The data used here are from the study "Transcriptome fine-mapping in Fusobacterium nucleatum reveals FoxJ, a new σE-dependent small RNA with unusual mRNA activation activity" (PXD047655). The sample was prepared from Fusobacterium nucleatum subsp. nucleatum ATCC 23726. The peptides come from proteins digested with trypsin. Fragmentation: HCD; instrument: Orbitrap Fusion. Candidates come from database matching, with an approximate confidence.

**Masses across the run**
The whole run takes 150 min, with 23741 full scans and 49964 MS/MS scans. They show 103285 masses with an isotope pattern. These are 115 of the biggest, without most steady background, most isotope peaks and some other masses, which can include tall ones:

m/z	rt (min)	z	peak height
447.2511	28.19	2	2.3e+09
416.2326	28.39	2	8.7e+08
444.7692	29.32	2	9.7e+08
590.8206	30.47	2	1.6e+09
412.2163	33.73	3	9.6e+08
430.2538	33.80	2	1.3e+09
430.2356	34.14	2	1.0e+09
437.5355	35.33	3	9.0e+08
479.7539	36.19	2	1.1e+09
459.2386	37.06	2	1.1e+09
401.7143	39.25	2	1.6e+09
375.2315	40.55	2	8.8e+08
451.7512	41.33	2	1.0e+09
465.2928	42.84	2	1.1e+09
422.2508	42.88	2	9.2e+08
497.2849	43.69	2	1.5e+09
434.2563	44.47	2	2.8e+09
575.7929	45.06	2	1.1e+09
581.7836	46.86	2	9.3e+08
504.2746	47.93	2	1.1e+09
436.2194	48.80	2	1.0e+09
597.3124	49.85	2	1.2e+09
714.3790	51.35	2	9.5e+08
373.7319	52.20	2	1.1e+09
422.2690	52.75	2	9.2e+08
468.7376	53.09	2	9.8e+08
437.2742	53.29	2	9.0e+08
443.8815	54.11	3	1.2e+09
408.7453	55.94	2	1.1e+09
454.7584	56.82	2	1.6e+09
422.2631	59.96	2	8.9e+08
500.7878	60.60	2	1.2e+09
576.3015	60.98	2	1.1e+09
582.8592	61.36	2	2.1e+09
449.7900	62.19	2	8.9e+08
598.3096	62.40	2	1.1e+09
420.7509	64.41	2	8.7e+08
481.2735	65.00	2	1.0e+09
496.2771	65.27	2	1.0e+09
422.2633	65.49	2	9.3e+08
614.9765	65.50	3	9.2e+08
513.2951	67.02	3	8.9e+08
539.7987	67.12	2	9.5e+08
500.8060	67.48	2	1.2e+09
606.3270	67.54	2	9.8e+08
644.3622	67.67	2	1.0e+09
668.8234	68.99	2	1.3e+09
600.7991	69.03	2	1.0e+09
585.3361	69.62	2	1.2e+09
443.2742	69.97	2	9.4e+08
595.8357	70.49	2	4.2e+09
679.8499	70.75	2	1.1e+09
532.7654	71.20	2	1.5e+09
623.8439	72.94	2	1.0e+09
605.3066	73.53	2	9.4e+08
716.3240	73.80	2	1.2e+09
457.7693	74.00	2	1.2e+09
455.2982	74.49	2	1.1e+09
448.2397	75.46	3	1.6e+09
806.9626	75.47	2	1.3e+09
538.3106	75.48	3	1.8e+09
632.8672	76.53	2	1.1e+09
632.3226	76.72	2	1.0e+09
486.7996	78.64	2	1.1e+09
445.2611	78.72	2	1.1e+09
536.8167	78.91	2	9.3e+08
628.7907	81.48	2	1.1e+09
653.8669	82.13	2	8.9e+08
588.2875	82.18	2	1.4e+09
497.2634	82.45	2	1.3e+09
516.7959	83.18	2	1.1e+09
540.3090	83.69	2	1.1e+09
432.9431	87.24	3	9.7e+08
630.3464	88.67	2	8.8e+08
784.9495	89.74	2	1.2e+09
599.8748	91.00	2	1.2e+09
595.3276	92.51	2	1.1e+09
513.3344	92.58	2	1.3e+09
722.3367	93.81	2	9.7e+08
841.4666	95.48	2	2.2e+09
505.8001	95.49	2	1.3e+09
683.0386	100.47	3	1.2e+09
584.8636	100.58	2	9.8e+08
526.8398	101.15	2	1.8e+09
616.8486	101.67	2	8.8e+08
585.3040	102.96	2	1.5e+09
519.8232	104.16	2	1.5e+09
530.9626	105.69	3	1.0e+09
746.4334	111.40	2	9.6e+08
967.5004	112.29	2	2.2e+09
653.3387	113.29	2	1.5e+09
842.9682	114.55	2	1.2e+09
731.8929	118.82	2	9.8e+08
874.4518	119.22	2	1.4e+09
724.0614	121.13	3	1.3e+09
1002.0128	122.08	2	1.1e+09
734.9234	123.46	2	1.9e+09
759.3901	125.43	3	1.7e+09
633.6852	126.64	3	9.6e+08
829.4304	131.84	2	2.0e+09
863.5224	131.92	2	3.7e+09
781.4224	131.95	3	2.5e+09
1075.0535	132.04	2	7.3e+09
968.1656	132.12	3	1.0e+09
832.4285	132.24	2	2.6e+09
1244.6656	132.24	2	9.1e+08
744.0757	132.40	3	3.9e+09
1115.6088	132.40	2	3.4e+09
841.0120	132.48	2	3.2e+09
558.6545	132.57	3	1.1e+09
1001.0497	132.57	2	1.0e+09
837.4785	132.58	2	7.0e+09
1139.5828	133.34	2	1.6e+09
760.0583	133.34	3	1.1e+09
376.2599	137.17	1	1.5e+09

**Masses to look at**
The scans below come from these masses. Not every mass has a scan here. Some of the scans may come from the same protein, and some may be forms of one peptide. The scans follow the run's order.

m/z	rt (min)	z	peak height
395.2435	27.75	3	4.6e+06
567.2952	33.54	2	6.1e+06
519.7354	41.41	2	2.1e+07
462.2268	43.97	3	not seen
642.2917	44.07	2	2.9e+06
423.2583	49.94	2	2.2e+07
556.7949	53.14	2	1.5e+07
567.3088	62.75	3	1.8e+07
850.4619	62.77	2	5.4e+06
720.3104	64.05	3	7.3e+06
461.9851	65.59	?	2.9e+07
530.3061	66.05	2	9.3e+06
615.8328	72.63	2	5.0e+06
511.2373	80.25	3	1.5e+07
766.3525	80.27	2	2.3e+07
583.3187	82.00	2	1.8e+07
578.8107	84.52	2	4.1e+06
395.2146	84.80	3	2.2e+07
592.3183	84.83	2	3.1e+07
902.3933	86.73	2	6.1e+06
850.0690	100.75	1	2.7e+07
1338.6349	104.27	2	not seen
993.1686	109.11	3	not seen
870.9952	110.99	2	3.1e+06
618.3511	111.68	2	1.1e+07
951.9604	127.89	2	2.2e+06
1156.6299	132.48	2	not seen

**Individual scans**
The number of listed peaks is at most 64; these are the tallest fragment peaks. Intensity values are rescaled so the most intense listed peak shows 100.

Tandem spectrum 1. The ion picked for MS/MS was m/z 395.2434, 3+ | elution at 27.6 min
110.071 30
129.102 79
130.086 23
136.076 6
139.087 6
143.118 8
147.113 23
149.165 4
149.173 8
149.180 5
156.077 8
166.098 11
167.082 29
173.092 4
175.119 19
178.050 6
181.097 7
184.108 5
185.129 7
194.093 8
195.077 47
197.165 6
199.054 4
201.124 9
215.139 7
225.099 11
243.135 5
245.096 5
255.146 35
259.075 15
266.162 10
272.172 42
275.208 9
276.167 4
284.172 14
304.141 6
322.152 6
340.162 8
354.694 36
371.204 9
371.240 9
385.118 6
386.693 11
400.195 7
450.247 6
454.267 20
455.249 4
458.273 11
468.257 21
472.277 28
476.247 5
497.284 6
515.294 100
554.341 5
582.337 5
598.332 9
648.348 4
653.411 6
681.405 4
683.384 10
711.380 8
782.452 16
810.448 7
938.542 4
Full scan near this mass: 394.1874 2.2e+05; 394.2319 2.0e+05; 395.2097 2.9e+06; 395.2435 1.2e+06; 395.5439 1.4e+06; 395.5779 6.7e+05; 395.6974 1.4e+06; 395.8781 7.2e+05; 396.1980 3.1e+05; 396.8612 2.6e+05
Best candidate: unknown

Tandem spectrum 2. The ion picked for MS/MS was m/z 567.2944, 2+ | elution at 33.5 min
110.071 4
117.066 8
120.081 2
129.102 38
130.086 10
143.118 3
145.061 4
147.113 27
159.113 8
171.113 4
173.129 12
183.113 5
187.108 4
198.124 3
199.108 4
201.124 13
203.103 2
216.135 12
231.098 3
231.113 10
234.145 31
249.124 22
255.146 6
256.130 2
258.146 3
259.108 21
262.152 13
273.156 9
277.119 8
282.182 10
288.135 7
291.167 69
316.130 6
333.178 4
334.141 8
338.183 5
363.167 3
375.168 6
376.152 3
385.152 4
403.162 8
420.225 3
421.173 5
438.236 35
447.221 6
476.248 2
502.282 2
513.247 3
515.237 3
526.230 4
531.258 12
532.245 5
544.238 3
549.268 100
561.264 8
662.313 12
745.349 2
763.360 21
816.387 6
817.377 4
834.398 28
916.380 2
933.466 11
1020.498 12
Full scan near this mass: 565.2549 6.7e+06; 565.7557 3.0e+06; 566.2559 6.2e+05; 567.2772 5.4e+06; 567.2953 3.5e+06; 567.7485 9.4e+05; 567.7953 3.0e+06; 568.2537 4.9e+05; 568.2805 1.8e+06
Best candidate: ISVATTNNGEK
Posterior probability: 99%
From: HutD-family protein (HMPREF0397_2037, D5RFQ2)
Fragment ions: 129.102 [y1-H2O]; 834.398 [y8]; 147.113 [y1]; 763.360 [y7]; 201.124 [b2]; 662.313 [y6]; 1020.498 [y10]; 173.129 [a2]; 933.466 [y9]; 282.182 [b3-H2O]; 130.086 [y1-NH3]; 561.264 [y5]; 447.221 [y4]; 816.387 [y8-H2O]; 183.113 [b2-H2O]; 333.178 [y3]; 817.377 [y8-NH3]; 544.238 [y5-NH3]; 258.146 [y2-H2O]; 745.349 [y7-H2O]

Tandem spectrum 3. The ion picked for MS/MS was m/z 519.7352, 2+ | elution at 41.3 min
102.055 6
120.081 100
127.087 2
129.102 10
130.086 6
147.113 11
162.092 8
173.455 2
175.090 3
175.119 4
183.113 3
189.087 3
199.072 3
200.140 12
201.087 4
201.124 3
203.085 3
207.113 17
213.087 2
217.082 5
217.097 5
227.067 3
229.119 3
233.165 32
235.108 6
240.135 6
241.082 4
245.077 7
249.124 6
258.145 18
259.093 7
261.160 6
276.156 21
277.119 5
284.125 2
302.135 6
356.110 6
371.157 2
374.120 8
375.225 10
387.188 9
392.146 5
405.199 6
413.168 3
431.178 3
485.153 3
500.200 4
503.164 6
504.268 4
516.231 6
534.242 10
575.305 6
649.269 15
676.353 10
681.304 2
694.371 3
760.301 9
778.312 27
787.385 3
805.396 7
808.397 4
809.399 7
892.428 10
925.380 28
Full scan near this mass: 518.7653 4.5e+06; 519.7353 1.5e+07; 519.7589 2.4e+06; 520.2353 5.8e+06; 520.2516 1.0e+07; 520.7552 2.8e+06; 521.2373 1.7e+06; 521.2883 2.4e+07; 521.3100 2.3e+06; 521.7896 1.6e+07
Best candidate: IFEDEEEK
Posterior probability: 99%
From: D-aminoacyl-tRNA deacylase (dtd, Q8RGF0)
Fragment ions: 120.081 [immonium F]; 233.165 [a2]; 925.380 [y7]; 778.312 [y6]; 276.156 [y2]; 258.145 [y2-H2O]; 649.269 [y5]; 147.113 [y1]; 534.242 [y4]; 129.102 [y1-H2O]; 387.188 [y3-H2O]; 760.301 [y6-H2O]; 374.120 [int(EDE)]; 259.093 [int(EE)]; 245.077 [int(ED)]; 102.055 [immonium E]; 356.110 [int(EDE-H2O)]; 405.199 [y3]; 516.231 [y4-H2O]; 130.086 [y1-NH3]; 249.124 [int(FE-CO)]; 261.160 [b2]; 503.164 [int(EDEE)]; 392.146 [int(FED)]; 277.119 [int(FE)]; 217.082 [int(ED-CO)]; 241.082 [int(EE-H2O)]; 227.067 [int(ED-H2O)]

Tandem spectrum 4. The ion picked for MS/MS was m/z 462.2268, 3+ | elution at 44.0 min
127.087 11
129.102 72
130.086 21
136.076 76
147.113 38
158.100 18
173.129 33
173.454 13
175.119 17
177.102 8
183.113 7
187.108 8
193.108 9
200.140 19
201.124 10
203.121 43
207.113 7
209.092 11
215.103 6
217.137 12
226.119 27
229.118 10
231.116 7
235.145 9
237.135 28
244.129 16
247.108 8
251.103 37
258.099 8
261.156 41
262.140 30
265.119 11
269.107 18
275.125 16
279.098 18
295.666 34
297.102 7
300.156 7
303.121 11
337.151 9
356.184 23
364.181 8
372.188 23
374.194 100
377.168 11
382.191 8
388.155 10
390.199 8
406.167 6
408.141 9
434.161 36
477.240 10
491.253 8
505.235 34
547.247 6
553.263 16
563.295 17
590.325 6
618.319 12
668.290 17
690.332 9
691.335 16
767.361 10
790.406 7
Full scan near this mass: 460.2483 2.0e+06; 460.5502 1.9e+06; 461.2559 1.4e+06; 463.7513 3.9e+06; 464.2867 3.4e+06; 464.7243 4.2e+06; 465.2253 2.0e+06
Best candidate: VHHMIVDYENK
Posterior probability: 99%
From: ROK family protein (xylR, D5RDU4)
Fragment ions: 374.194 [b3]; 136.076 [immonium Y]; 129.102 [y1-H2O]; 261.156 [y2]; 147.113 [y1]; 505.235 [b4]; 237.135 [b2]; 356.184 [b3-H2O]; 372.188 [y3-H2O]; 130.086 [y1-NH3]; 668.290 [y5]; 553.263 [y4]; 244.129 [y2-NH3]; 618.319 [b5]; 767.361 [y6]; 477.240 [a4]; 408.141 [int(DYE)]; 390.199 [y3]; 491.253 [int(IVDY)]; 382.191 [int(HMI)]; 406.167 [int(HHM)]; 590.325 [a5]

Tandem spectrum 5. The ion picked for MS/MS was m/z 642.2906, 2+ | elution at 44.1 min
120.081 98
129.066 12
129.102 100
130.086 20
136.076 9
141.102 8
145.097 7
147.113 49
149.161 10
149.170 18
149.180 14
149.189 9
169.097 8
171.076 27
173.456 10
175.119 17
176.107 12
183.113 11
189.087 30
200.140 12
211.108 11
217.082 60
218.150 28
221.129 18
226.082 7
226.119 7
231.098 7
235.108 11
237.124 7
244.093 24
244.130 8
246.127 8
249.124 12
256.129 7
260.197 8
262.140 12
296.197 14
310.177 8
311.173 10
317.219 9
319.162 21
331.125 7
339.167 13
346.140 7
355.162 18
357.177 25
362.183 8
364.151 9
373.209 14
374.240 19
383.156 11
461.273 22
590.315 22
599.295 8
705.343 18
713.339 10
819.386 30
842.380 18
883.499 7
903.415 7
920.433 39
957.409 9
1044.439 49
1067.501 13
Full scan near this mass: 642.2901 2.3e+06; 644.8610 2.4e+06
Best candidate: TDFTNDESGVAK
Posterior probability: 99%
From: Cof-like hydrolase (HMPREF0397_1290, D5RDK5)
Fragment ions: 129.102 [y1-H2O]; 120.081 [immonium F]; 217.082 [b2]; 147.113 [y1]; 920.433 [y9]; 189.087 [a2]; 819.386 [y8]; 218.150 [y2]; 461.273 [y5]; 590.315 [y6]; 130.086 [y1-NH3]; 374.240 [y4]; 221.129 [int(FT-CO)]; 705.343 [y7]; 1067.501 [y10]; 200.140 [y2-H2O]; 249.124 [int(FT)]; 317.219 [y3]; 364.151 [b3]; 244.130 [int(SGV)]; 346.140 [b3-H2O]; 903.415 [y9-NH3]; 226.119 [int(SGV-H2O)]; 331.125 [int(TND)]

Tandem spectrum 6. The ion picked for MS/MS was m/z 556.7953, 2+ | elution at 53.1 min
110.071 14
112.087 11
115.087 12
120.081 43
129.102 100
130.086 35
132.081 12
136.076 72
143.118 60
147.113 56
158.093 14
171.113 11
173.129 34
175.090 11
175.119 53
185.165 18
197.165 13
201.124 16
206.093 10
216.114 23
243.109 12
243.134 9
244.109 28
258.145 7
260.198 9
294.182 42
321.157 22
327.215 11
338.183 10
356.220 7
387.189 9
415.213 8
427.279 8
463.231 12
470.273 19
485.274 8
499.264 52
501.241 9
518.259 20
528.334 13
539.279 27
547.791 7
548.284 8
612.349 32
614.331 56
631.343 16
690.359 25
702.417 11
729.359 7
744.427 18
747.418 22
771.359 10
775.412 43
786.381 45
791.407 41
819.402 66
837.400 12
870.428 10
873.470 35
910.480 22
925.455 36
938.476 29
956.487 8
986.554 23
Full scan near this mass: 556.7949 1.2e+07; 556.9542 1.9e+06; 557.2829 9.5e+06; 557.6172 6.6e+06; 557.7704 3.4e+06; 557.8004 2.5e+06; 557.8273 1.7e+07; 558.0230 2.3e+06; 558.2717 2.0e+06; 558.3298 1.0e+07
Best candidate: GIRGDLYYR
Posterior probability: 99%
From: HutD-family protein (HMPREF0397_2037, D5RFQ2)
Fragment ions: 136.076 [immonium Y]; 143.118 [a2]; 614.331 [y4]; 175.119 [y1]; 499.264 [b5]; 786.381 [y6]; 775.412 [b7]; 925.455 [y7-NH3]; 612.349 [b6]; 938.476 [b8]; 321.157 [y2-NH3]; 910.480 [a8]; 747.418 [a7]; 158.093 [y1-NH3]; 463.231 [y7-NH3 2+]; 171.113 [b2]; 112.087 [immonium R-NH3]; 327.215 [b3]; 338.183 [y2]; 548.284 [parent-NH3 2+]; 729.359 [y5]; 547.791 [parent-H2O 2+]

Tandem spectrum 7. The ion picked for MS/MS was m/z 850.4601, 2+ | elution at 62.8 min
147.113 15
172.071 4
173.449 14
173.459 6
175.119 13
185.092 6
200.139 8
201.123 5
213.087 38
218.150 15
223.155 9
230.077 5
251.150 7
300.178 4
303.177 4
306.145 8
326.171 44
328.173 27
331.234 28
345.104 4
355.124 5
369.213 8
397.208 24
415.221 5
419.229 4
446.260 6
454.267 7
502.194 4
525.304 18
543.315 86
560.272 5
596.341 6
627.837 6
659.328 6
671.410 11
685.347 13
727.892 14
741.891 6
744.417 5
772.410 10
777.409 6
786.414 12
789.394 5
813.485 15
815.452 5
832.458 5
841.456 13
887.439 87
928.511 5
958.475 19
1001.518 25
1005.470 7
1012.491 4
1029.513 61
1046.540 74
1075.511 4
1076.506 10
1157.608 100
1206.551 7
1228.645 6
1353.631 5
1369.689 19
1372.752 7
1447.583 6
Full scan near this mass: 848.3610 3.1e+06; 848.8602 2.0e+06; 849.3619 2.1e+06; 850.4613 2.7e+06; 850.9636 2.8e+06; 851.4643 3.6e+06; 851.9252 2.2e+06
Best candidate: GNRPSFIDAAKPDLAK
Posterior probability: 99%
From: D-aminoacyl-tRNA deacylase (dtd, Q8RGF0)
Fragment ions: 1157.608 [b11]; 887.439 [b8]; 543.315 [y5]; 1029.513 [b10]; 326.171 [int(PDL)]; 213.087 [int(PD)]; 331.234 [y3]; 328.173 [b3]; 1001.518 [a10]; 397.208 [int(PDLA)]; 958.475 [b9]; 1369.689 [b13]; 525.304 [y5-H2O]; 218.150 [y2]; 147.113 [y1]; 813.485 [y8]; 685.347 [b13 2+]; 841.456 [parent-H2O 2+]; 671.410 [y6]; 772.410 [b7]; 200.139 [y2-H2O]; 1372.752 [y13]; 454.267 [int(KPDL)]; 627.837 [b12 2+]; 659.328 [b6]; 741.891 [b14 2+]; 185.092 [int(PS)]; 446.260 [y4]; 777.409 [b15 2+]; 560.272 [int(PSFID)]; 928.511 [y9]; 744.417 [a7]; 201.123 [y2-NH3]; 172.071 [b2]; 300.178 [a3]; 1012.491 [b10-NH3]

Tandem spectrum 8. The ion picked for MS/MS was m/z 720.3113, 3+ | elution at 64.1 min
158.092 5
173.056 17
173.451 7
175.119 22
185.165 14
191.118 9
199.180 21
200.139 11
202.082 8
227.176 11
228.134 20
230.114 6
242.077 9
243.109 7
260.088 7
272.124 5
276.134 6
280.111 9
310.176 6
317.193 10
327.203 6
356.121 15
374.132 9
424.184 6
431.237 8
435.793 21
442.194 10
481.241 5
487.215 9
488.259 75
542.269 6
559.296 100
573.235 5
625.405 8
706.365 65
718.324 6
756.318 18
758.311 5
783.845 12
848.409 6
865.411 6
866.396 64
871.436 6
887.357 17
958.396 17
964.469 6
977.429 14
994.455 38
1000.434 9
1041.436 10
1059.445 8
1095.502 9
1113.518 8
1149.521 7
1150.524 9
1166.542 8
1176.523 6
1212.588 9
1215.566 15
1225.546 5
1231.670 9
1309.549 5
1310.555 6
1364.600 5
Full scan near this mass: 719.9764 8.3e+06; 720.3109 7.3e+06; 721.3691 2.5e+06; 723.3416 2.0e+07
Best candidate: no reliable match

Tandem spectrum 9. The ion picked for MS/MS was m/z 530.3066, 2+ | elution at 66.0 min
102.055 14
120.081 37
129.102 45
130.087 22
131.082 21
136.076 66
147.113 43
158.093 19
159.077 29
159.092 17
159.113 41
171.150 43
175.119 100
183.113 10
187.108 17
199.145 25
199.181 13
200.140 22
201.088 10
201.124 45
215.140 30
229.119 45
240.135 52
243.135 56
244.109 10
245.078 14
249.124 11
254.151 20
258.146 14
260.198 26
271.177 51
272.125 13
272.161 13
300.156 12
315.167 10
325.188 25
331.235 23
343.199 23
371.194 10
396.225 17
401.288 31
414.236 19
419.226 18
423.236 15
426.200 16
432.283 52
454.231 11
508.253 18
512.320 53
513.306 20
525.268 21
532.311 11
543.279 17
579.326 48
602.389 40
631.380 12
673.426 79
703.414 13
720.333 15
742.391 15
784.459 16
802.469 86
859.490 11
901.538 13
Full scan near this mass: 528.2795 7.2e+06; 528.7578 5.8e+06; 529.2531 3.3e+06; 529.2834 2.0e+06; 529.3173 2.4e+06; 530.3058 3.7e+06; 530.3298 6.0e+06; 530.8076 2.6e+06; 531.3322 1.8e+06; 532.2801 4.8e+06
Best candidate: ASVEAAVTAIK
Posterior probability: 99%
From: BMC domain protein (pduA, D5RF35)
Fragment ions: 802.469 [y8]; 673.426 [y7]; 432.283 [y4]; 240.135 [b3-H2O]; 129.102 [y1-H2O]; 147.113 [y1]; 602.389 [y6]; 159.077 [b2]; 260.198 [y2]; 343.199 [int(AAVT)]; 331.235 [y3]; 130.087 [y1-NH3]; 131.082 [a2]; 254.151 [int(AVT-H2O)]; 784.459 [y8-H2O]; 102.055 [immonium E]; 258.146 [b3]; 272.125 [int(EAA)]; 272.161 [int(AVT)]; 901.538 [y9]; 300.156 [int(VEA)]; 371.194 [int(VEAA)]

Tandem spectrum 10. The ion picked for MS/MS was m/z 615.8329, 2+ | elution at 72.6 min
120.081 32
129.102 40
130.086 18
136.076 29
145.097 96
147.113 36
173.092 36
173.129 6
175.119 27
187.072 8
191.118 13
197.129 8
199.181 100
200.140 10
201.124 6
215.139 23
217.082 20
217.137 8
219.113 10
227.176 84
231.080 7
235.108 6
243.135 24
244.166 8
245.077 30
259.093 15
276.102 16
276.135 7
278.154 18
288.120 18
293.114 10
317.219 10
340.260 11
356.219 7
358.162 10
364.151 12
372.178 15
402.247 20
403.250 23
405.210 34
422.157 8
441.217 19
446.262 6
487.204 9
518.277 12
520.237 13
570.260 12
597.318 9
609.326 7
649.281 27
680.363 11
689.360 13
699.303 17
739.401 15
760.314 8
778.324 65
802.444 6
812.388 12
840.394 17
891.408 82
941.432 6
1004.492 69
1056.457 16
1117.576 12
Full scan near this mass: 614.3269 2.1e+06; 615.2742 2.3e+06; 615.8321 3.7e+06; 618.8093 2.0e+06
Best candidate: ILIIEEDTER
Posterior probability: 99%
From: Cof-like hydrolase (HMPREF0397_1290, D5RDK5)
Fragment ions: 199.181 [a2]; 227.176 [b2]; 891.408 [y7]; 1004.492 [y8]; 778.324 [y6]; 405.210 [y3]; 649.281 [y5]; 175.119 [y1]; 372.178 [int(IEE)]; 520.237 [y4]; 1117.576 [y9]; 340.260 [b3]; 487.204 [int(IEED)]; 760.314 [y6-H2O]; 356.219 [int(IIE)]
Likely co-fragmented peptide: TADEIEEYMK, 2+, precursor 614.77. Ions: 147.113 [y1]; 173.092 [b2]; 278.154 [y2]; 288.120 [b3]; 441.217 [y3]; 570.260 [y4]; 699.303 [y5]; 812.388 [y6]; 941.432 [y7]; 1056.457 [y8]

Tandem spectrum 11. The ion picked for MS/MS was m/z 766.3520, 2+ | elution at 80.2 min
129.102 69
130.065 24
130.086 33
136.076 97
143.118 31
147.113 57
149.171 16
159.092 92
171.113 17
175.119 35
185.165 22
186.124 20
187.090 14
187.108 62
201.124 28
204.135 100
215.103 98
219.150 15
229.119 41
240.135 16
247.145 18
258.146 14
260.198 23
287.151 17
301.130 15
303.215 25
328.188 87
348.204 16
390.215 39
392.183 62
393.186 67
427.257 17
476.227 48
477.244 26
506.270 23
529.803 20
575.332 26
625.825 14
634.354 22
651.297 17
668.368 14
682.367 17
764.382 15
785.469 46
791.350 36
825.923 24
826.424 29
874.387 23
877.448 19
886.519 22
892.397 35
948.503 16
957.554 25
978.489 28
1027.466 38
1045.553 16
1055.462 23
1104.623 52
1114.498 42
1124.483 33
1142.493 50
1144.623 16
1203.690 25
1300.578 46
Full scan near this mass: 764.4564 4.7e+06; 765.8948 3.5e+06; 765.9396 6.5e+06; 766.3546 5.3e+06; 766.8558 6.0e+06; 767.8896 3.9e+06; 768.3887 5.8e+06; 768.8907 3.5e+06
Best candidate: FRGDWETYSWGK
Posterior probability: 99%
From: HutD-family protein (HMPREF0397_2037, D5RFQ2)
Fragment ions: 204.135 [y2]; 136.076 [immonium Y]; 159.092 [immonium W]; 129.102 [y1-H2O]; 187.108 [y2-NH3]; 147.113 [y1]; 1142.493 [b9]; 476.227 [b4]; 1114.498 [a9]; 390.215 [y3]; 1027.466 [a8]; 791.350 [b6]; 892.397 [b7]; 1124.483 [b9-H2O]; 130.086 [y1-NH3]; 477.244 [y4]; 1055.462 [b8]; 874.387 [b7-H2O]; 186.124 [y2-H2O]; 287.151 [b2-NH3]
Likely co-fragmented peptide: DVIVFATPLHYKK, 2+, precursor 765.94. Ions: 215.103 [b2]; 328.188 [b3]; 427.257 [b4]; 575.332 [y4]; 785.469 [y6]; 886.519 [y7]; 957.554 [y8]; 1104.623 [y9]; 1203.690 [y10]

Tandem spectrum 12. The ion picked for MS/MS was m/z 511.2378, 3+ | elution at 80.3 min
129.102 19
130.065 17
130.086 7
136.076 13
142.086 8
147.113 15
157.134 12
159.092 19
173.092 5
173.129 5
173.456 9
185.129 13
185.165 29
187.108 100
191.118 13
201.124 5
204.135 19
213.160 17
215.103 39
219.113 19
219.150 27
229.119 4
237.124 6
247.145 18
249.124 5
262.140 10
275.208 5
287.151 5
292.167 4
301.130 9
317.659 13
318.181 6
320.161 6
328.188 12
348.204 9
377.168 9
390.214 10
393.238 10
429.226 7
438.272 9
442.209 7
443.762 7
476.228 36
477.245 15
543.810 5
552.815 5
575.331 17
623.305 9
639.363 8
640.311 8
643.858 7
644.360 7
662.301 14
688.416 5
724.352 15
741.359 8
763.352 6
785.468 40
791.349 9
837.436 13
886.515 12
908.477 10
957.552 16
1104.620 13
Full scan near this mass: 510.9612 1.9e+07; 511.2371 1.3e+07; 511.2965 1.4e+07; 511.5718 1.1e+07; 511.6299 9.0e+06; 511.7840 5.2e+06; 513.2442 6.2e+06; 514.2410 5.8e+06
Same neutral mass as scan 11, in a different charge state and at about the same time. Recurring here: that scan's b4, b6, y1, y2, y3 and y4.
Best candidate: FRGDWETYSWGK
Posterior probability: 99%
From: HutD-family protein (HMPREF0397_2037, D5RFQ2)
Fragment ions: 187.108 [y2-NH3]; 476.228 [b4]; 204.135 [y2]; 159.092 [immonium W]; 129.102 [y1-H2O]; 477.245 [y4]; 147.113 [y1]; 662.301 [b5]; 136.076 [immonium Y]; 390.214 [y3]; 791.349 [b6]; 640.311 [y5]; 741.359 [y6]; 130.086 [y1-NH3]; 763.352 [a6]; 287.151 [b2-NH3]
Likely co-fragmented peptide: DVIVFATPLHYKK, 3+, precursor 510.96. Ions: 215.103 [b2]; 275.208 [y2]; 328.188 [b3]; 438.272 [y3]; 575.331 [y4]; 688.416 [y5]; 785.468 [y6]; 886.515 [y7]; 957.552 [y8]; 1104.620 [y9]

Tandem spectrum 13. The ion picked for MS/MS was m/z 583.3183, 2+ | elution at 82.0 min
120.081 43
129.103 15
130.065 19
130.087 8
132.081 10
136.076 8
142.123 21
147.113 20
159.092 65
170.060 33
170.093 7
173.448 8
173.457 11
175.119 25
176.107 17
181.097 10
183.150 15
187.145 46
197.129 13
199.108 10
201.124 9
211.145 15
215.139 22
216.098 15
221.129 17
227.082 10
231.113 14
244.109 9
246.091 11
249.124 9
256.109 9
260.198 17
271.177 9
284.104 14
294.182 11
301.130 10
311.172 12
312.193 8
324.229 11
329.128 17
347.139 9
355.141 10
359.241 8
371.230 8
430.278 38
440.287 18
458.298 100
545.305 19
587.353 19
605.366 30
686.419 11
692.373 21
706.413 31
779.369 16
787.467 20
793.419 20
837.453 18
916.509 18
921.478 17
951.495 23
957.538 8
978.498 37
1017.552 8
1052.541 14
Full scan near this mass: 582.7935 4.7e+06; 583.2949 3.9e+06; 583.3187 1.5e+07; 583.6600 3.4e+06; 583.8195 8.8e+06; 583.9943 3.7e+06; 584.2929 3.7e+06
Best candidate: ITNMTFPTIK
Posterior probability: 99%
From: ROK family protein (xylR, D5RDU4)
Fragment ions: 458.298 [y4]; 187.145 [a2]; 120.081 [immonium F]; 706.413 [y6]; 605.366 [y5]; 951.495 [y8]; 215.139 [b2]; 147.113 [y1]; 587.353 [y5-H2O]; 837.453 [y7]; 440.287 [y4-H2O]; 260.198 [y2]; 329.128 [int(TNM-H2O)]; 129.103 [y1-H2O]; 1052.541 [y9]; 197.129 [b2-H2O]; 311.172 [b3-H2O]; 294.182 [y5-H2O 2+]; 347.139 [int(TNM)]; 312.193 [int(PTI)]; 130.087 [y1-NH3]

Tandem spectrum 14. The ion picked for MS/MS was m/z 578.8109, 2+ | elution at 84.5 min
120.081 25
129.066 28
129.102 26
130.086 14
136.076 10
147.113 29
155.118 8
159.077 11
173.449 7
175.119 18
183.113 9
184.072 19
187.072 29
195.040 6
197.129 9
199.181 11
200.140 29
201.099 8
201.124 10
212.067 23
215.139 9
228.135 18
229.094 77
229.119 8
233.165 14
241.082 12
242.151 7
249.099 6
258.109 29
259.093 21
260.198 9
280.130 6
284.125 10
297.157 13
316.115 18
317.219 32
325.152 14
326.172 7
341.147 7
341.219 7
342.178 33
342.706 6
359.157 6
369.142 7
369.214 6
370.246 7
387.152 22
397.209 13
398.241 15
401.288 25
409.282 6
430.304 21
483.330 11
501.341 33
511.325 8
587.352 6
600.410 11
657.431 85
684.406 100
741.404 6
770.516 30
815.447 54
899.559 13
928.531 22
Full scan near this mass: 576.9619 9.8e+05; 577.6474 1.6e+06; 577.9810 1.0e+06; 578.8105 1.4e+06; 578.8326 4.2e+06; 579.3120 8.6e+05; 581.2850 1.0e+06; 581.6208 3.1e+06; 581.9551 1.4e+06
Best candidate: NNIMPADLIR
Posterior probability: 99%
From: Cof-like hydrolase (HMPREF0397_1290, D5RDK5)
Fragment ions: 684.406 [y6]; 229.094 [b2]; 815.447 [y7]; 342.178 [b3]; 401.288 [y3]; 212.067 [b2-NH3]; 928.531 [y8]; 175.119 [y1]; 325.152 [b3-NH3]; 397.209 [int(PADL)]; 284.125 [int(PAD)]; 201.099 [a2]; 587.352 [y5]; 342.706 [y6 2+]
Likely co-fragmented peptide: AGEEIGVALGIK, 2+, precursor 578.83. Ions: 129.066 [b2]; 147.113 [y1]; 258.109 [b3]; 260.198 [y2]; 317.219 [y3]; 387.152 [b4]; 430.304 [y4]; 501.341 [y5]; 600.410 [y6]; 657.431 [y7]; 770.516 [y8]; 899.559 [y9]

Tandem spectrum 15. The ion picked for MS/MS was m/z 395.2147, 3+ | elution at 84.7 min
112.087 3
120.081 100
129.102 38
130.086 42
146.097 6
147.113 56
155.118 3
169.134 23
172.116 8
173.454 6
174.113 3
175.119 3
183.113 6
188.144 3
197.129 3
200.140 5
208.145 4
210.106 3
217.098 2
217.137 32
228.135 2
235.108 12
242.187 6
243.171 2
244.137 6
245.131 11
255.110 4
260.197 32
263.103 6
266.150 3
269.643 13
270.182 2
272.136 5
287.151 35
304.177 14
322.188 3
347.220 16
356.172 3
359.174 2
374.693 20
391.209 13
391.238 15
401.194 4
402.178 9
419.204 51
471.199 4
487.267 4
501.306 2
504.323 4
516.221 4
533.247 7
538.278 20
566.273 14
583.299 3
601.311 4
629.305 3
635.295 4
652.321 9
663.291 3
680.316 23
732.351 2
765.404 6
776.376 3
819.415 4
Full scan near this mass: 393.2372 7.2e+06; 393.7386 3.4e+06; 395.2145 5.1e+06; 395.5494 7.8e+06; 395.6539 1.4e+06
Best candidate: FRDFNLMLK
Posterior probability: 99%
From: HutD-family protein (HMPREF0397_2037, D5RFQ2)
Fragment ions: 120.081 [immonium F]; 147.113 [y1]; 419.204 [b3]; 130.086 [y1-NH3]; 129.102 [y1-H2O]; 287.151 [b2-NH3]; 260.197 [y2]; 217.137 [int(LM-CO)]; 680.316 [b5]; 538.278 [a4]; 391.238 [y3]; 566.273 [b4]; 304.177 [b2]; 391.209 [a3]; 235.108 [int(DF-CO)]; 245.131 [int(LM)]; 402.178 [b3-NH3]; 652.321 [a5]; 533.247 [int(RDFN)]; 242.187 [y2-H2O]; 263.103 [int(DF)]; 200.140 [int(NL-CO)]; 272.136 [int(RD)]; 504.323 [y4]; 401.194 [b3-H2O]; 776.376 [b6-NH3]; 663.291 [b5-NH3]; 210.106 [b3 2+]; 112.087 [immonium R-NH3]; 243.171 [y2-NH3]; 359.174 [int(NLM)]; 228.135 [int(NL)]

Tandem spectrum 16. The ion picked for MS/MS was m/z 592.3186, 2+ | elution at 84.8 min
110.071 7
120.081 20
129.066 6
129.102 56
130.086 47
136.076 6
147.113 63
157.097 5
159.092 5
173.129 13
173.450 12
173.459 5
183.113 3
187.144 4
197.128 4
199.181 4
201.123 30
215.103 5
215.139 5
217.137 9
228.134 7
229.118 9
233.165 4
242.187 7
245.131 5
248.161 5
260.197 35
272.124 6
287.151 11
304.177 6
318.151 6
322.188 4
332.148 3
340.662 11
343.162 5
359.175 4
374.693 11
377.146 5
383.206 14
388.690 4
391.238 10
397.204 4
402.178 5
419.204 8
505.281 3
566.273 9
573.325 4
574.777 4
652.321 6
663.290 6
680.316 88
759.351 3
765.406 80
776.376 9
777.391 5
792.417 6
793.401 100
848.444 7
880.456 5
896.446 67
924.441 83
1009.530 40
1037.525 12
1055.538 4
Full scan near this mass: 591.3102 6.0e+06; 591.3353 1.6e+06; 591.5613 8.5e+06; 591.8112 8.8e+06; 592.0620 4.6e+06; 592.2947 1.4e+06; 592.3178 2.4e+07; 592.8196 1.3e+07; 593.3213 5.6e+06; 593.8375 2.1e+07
Same neutral mass as scan 15, at another charge and at about the same time. The peaks in common include that scan's b2, b3, b4, b5, y1, y2 and y3.
Best candidate: FRDFNLMLK
Posterior probability: 99%
From: HutD-family protein (HMPREF0397_2037, D5RFQ2)
Fragment ions: 793.401 [b6]; 680.316 [b5]; 924.441 [b7]; 765.406 [a6]; 896.446 [a7]; 147.113 [y1]; 129.102 [y1-H2O]; 130.086 [y1-NH3]; 1009.530 [a8]; 260.197 [y2]; 120.081 [immonium F]; 1037.525 [b8]; 340.662 [b5 2+]; 287.151 [b2-NH3]; 391.238 [y3]; 217.137 [int(LM-CO)]; 566.273 [b4]; 776.376 [b6-NH3]; 419.204 [b3]; 228.134 [int(NL)]; 242.187 [y2-H2O]; 304.177 [b2]; 663.290 [b5-NH3]; 652.321 [a5]; 377.146 [int(DFN)]; 245.131 [int(LM)]; 402.178 [b3-NH3]; 880.456 [y7]; 388.690 [b6-NH3 2+]; 359.175 [int(NLM)]; 397.204 [b6 2+]; 332.148 [b5-NH3 2+]

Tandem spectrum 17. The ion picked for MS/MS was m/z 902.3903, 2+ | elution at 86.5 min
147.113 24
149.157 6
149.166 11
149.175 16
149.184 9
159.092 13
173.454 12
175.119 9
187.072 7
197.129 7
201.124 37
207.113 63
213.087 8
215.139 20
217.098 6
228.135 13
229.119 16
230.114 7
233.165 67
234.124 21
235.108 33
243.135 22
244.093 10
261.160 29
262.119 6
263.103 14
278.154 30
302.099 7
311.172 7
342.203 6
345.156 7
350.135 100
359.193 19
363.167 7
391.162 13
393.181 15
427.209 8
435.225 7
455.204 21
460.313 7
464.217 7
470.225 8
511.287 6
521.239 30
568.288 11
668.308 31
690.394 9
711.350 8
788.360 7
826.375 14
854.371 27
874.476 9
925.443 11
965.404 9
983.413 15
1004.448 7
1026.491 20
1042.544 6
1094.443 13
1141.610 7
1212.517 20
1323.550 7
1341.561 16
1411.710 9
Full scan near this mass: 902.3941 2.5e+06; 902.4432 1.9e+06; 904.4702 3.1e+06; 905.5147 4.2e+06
Best candidate: SFDIETQEGEFGADMK
Posterior probability: 99%
From: D-aminoacyl-tRNA deacylase (dtd, Q8RGF0)
Fragment ions: 350.135 [b3]; 207.113 [a2]; 201.124 [int(DI-CO)]; 235.108 [b2]; 668.308 [y6]; 521.239 [y5]; 278.154 [y2]; 854.371 [y8]; 147.113 [y1]; 243.135 [int(IE)]; 1212.517 [y11]; 215.139 [int(IE-CO)]; 229.119 [int(DI)]; 1341.561 [y12]; 393.181 [y3]; 983.413 [y9]; 263.103 [int(FD)]; 1094.443 [y10-NH3]; 391.162 [int(GEFG)]; 244.093 [int(GAD)]; 965.404 [y9-H2O]; 464.217 [y4]; 187.072 [int(EG)]; 1323.550 [b12-NH3]; 230.114 [int(TQ)]; 217.098 [b2-H2O]

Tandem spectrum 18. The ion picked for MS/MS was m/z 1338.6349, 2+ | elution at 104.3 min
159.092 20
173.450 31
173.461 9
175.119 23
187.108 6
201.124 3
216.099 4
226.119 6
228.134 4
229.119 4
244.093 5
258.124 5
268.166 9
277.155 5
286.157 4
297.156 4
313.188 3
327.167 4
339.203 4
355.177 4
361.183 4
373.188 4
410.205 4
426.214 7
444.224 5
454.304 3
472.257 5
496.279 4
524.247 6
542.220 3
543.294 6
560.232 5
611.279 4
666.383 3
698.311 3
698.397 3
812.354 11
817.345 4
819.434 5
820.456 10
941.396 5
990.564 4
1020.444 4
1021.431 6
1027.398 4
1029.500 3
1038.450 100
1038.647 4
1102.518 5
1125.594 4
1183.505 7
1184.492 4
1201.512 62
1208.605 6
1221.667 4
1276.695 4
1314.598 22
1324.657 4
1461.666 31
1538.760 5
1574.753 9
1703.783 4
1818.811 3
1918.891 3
Best candidate: VSVWAGGTTNEIFIYPENSSYADR
Posterior probability: 99%
From: HutD-family protein (HMPREF0397_2037, D5RFQ2)
Fragment ions: 1038.450 [y9]; 1201.512 [y10]; 1461.666 [y12]; 175.119 [y1]; 1314.598 [y11]; 159.092 [immonium W]; 812.354 [y7]; 268.166 [b3-H2O]; 1574.753 [y13]; 1183.505 [y10-H2O]; 524.247 [y4]; 1021.431 [y9-NH3]; 187.108 [b2]; 543.294 [b5]; 1102.518 [b11]; 941.396 [y8]; 444.224 [int(SVWA)]; 244.093 [int(NE)]; 258.124 [int(WA)]; 472.257 [b4]; 277.155 [int(IY)]; 611.279 [y5]; 355.177 [int(SVW-H2O)]; 1703.783 [y14]; 286.157 [int(VW)]; 373.188 [int(SVW)]; 361.183 [y3]; 1184.492 [y10-NH3]; 216.099 [int(TN)]; 1020.444 [y9-H2O]; 698.311 [y6]; 1918.891 [y16]

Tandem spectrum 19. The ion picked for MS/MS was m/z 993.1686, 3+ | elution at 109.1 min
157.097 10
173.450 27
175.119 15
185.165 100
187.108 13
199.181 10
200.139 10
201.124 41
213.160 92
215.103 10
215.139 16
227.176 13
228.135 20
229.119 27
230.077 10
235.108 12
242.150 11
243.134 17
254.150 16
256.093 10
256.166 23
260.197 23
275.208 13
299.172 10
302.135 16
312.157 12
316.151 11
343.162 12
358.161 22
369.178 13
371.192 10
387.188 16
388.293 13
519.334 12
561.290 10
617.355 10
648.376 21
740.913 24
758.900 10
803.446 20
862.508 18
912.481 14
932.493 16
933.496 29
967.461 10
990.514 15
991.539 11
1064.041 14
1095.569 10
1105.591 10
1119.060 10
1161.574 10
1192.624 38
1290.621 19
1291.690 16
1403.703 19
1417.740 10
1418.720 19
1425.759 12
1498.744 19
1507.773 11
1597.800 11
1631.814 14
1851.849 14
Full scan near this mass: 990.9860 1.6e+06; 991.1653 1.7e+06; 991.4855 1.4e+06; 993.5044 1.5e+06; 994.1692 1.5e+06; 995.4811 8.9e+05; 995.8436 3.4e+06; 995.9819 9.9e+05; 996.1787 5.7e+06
Best candidate: LVVSDLDGTLLNDDSEVSNETIEMIKK
Posterior probability: 90%
From: Cof-like hydrolase (HMPREF0397_1290, D5RDK5)
Fragment ions: 185.165 [a2]; 213.160 [b2]; 1192.624 [y10]; 648.376 [y5]; 1403.703 [y12-NH3]; 862.508 [y7]; 1291.690 [y11]; 387.188 [int(LDGT)]; 302.135 [int(VSD)]; 388.293 [y3]; 275.208 [y2]; 519.334 [y4]; 343.162 [int(LND)]; 1507.773 [y13]; 316.151 [int(SDL)]; 1105.591 [y9]

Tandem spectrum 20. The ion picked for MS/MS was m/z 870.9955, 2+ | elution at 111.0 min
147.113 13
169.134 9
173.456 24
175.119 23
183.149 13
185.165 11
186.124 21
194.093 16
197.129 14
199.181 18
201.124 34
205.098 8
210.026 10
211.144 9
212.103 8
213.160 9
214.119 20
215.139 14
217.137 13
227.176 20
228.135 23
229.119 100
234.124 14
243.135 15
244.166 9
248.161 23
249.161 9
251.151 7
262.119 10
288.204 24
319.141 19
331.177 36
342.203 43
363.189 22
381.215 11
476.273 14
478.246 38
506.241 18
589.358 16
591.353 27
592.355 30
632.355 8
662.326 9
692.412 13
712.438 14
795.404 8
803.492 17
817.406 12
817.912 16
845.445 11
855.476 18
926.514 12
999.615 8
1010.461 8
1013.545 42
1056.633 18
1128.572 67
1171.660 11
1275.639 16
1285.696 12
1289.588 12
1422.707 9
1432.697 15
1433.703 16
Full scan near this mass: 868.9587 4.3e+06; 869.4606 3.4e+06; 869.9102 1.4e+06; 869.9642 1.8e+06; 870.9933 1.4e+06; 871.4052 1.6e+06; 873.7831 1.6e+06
Best candidate: VELLNDGPVTIIIDTK at M+1
Posterior probability: 99%
From: D-aminoacyl-tRNA deacylase (dtd, Q8RGF0)
Fragment ions: 229.119 [b2]; 342.203 [b3]; 201.124 [a2]; 248.161 [y2]; 363.189 [y3]; 1056.633 [y10]; 803.492 [y7]; 589.358 [y5]; 476.273 [y4]; 147.113 [y1]; 1285.696 [y12]; 1171.660 [y11]; 999.615 [y9]

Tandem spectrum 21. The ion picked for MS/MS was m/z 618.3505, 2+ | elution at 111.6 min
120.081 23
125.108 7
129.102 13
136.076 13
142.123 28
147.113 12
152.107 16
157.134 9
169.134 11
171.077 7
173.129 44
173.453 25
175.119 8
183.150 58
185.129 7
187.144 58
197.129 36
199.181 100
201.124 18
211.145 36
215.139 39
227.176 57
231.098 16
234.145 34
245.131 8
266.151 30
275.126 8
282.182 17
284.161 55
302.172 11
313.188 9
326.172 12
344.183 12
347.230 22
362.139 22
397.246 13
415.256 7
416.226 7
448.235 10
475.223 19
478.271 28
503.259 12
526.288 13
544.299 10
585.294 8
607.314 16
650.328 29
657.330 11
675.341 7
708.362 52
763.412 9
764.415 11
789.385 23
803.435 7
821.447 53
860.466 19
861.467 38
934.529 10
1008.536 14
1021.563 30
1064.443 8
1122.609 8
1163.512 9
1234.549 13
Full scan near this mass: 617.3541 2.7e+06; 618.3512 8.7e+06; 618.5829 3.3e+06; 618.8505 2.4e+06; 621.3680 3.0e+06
Best candidate: LTSILTEMLSK
Posterior probability: 99%
From: Glutathione peroxidase (gpo, D5RDH2)
Fragment ions: 187.144 [a2]; 284.161 [b3-H2O]; 821.447 [y7]; 708.362 [y6]; 215.139 [b2]; 197.129 [b2-H2O]; 234.145 [y2]; 1021.563 [y9]; 478.271 [y4]; 362.139 [int(TEM)]; 347.230 [y3]; 475.223 [int(LTEM)]; 607.314 [y5]; 397.246 [b4-H2O]; 129.102 [y1-H2O]; 344.183 [int(LTE)]; 147.113 [y1]; 326.172 [int(LTE-H2O)]; 302.172 [b3]; 934.529 [y8]; 1122.609 [y10]; 415.256 [b4]; 803.435 [y7-H2O]

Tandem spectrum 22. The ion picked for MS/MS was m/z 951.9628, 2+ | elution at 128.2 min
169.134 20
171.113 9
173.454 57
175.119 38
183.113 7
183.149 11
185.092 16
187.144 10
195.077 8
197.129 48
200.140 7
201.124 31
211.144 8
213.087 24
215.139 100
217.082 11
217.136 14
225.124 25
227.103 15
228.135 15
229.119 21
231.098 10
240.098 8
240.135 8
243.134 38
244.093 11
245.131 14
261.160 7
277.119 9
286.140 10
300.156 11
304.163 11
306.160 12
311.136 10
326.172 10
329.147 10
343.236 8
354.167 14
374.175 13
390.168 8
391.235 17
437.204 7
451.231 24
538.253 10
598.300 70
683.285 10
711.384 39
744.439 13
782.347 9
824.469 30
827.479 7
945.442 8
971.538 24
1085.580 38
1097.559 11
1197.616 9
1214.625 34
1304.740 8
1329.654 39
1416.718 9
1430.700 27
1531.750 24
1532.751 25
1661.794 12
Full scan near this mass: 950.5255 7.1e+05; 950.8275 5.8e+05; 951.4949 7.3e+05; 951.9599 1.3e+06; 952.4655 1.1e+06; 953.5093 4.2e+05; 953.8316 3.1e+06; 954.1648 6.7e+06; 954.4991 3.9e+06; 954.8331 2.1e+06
Best candidate: EIETTDENFLIFFER
Posterior probability: 99%
From: ROK family protein (xylR, D5RDU4)
Fragment ions: 215.139 [a2]; 598.300 [y4]; 711.384 [y5]; 1329.654 [y10]; 1085.580 [y8]; 243.134 [b2]; 175.119 [y1]; 1214.625 [y9]; 824.469 [y6]; 1430.700 [y11]; 1532.751 [y12 isotope]; 225.124 [b2-H2O]; 451.231 [y3]; 971.538 [y7]; 1531.750 [y12]; 213.087 [int(ET-H2O)]; 354.167 [b3-H2O]; 304.163 [y2]; 244.093 [int(EN)]; 217.082 [int(TD)]; 231.098 [int(ET)]; 277.119 [int(FE)]; 261.160 [int(FL)]

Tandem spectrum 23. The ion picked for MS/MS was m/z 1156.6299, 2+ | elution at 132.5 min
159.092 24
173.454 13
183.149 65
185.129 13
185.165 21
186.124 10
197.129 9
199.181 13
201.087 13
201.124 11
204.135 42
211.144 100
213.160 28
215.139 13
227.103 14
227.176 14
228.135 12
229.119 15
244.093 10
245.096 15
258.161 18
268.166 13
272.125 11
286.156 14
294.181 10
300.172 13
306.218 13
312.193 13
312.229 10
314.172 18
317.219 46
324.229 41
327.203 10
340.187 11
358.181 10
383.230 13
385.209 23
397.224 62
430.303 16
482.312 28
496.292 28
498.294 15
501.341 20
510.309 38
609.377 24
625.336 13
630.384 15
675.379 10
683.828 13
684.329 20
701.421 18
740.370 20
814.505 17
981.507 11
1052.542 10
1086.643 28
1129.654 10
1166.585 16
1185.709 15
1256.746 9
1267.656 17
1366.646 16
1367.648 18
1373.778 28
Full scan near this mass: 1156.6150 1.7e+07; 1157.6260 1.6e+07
Best candidate: LPIWVENEANMSILAEAIIGK at M+1
Posterior probability: 99%
From: ROK family protein (xylR, D5RDU4)
Fragment ions: 211.144 [b2]; 183.149 [a2]; 397.224 [int(PIW)]; 317.219 [y3]; 204.135 [y2]; 324.229 [b3]; 510.309 [b4]; 482.312 [a4]; 496.292 [int(PIWV)]; 159.092 [immonium W]; 609.377 [b5]; 385.209 [int(LAEA)]; 501.341 [y5]; 314.172 [int(LAE)]; 701.421 [y7]; 258.161 [int(WV-CO)]; 1367.648 [b12-H2O isotope]; 814.505 [y8]; 430.303 [y4]; 1166.585 [b10]; 1366.646 [b12-H2O]; 630.384 [y6]; 229.119 [int(VE)]; 227.176 [int(IL)]; 286.156 [int(WV)]; 185.129 [int(LA)]; 300.172 [int(IW)]; 625.336 [int(PIWVE)]; 306.218 [b3-H2O]; 201.087 [int(EA)]; 199.181 [int(IL-CO)]; 272.125 [int(AEA)]; 981.507 [b8]; 201.124 [int(SI)]; 186.124 [y2-H2O]; 1052.542 [b9]; 244.093 [int(EN)]

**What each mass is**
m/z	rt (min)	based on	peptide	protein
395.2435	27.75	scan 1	not assigned	-
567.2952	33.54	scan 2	ISVATTNNGEK	HutD-family protein (D5RFQ2)
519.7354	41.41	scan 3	IFEDEEEK	dtd
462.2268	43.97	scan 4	VHHMIVDYENK	xylR
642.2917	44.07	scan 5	TDFTNDESGVAK	Cof-like hydrolase (D5RDK5)
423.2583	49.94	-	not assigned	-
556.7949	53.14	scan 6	GIRGDLYYR	HutD-family protein (D5RFQ2)
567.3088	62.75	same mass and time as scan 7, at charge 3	GNRPSFIDAAKPDLAK	dtd
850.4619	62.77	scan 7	GNRPSFIDAAKPDLAK	dtd
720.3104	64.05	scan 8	not assigned	-
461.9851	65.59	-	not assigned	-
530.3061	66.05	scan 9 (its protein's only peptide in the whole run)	ASVEAAVTAIK	pduA (rests on one peptide)
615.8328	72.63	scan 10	ILIIEEDTER	Cof-like hydrolase (D5RDK5)
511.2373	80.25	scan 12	FRGDWETYSWGK	HutD-family protein (D5RFQ2)
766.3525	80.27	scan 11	FRGDWETYSWGK	HutD-family protein (D5RFQ2)
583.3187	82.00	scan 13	ITNMTFPTIK	xylR
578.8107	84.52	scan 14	NNIMPADLIR	Cof-like hydrolase (D5RDK5)
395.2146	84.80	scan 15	FRDFNLMLK	HutD-family protein (D5RFQ2)
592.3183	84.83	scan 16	FRDFNLMLK	HutD-family protein (D5RFQ2)
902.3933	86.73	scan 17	SFDIETQEGEFGADMK	dtd
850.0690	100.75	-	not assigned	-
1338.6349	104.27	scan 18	VSVWAGGTTNEIFIYPENSSYADR	HutD-family protein (D5RFQ2)
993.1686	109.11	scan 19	LVVSDLDGTLLNDDSEVSNETIEMIKK	Cof-like hydrolase (D5RDK5)
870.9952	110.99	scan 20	VELLNDGPVTIIIDTK at M+1	dtd
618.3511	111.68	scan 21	LTSILTEMLSK	gpo
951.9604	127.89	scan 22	EIETTDENFLIFFER	xylR
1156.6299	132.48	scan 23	LPIWVENEANMSILAEAIIGK at M+1	xylR

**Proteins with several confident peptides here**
- Scans 2, 6, 11, 12, 15, 16 and 18: 5 peptides of HutD-family protein (HMPREF0397_2037, D5RFQ2). These scans cover residues 12-35, 41-51 and 91-120 of its 184 residues.
- Scans 3, 7, 17 and 20: 4 peptides of D-aminoacyl-tRNA deacylase (dtd, Q8RGF0). These scans cover residues 54-61, 88-103 and 115-146 of its 151 residues.
- Scans 4, 13, 22 and 23: 4 peptides of ROK family protein (xylR, D5RDU4). These scans cover residues 77-86, 150-164, 221-241 and 279-289 of its 416 residues.
- Scans 5, 10, 14 and 19: 4 peptides of Cof-like hydrolase (HMPREF0397_1290, D5RDK5). These scans cover residues 4-30, 80-89, 148-157 and 246-257 of its 265 residues.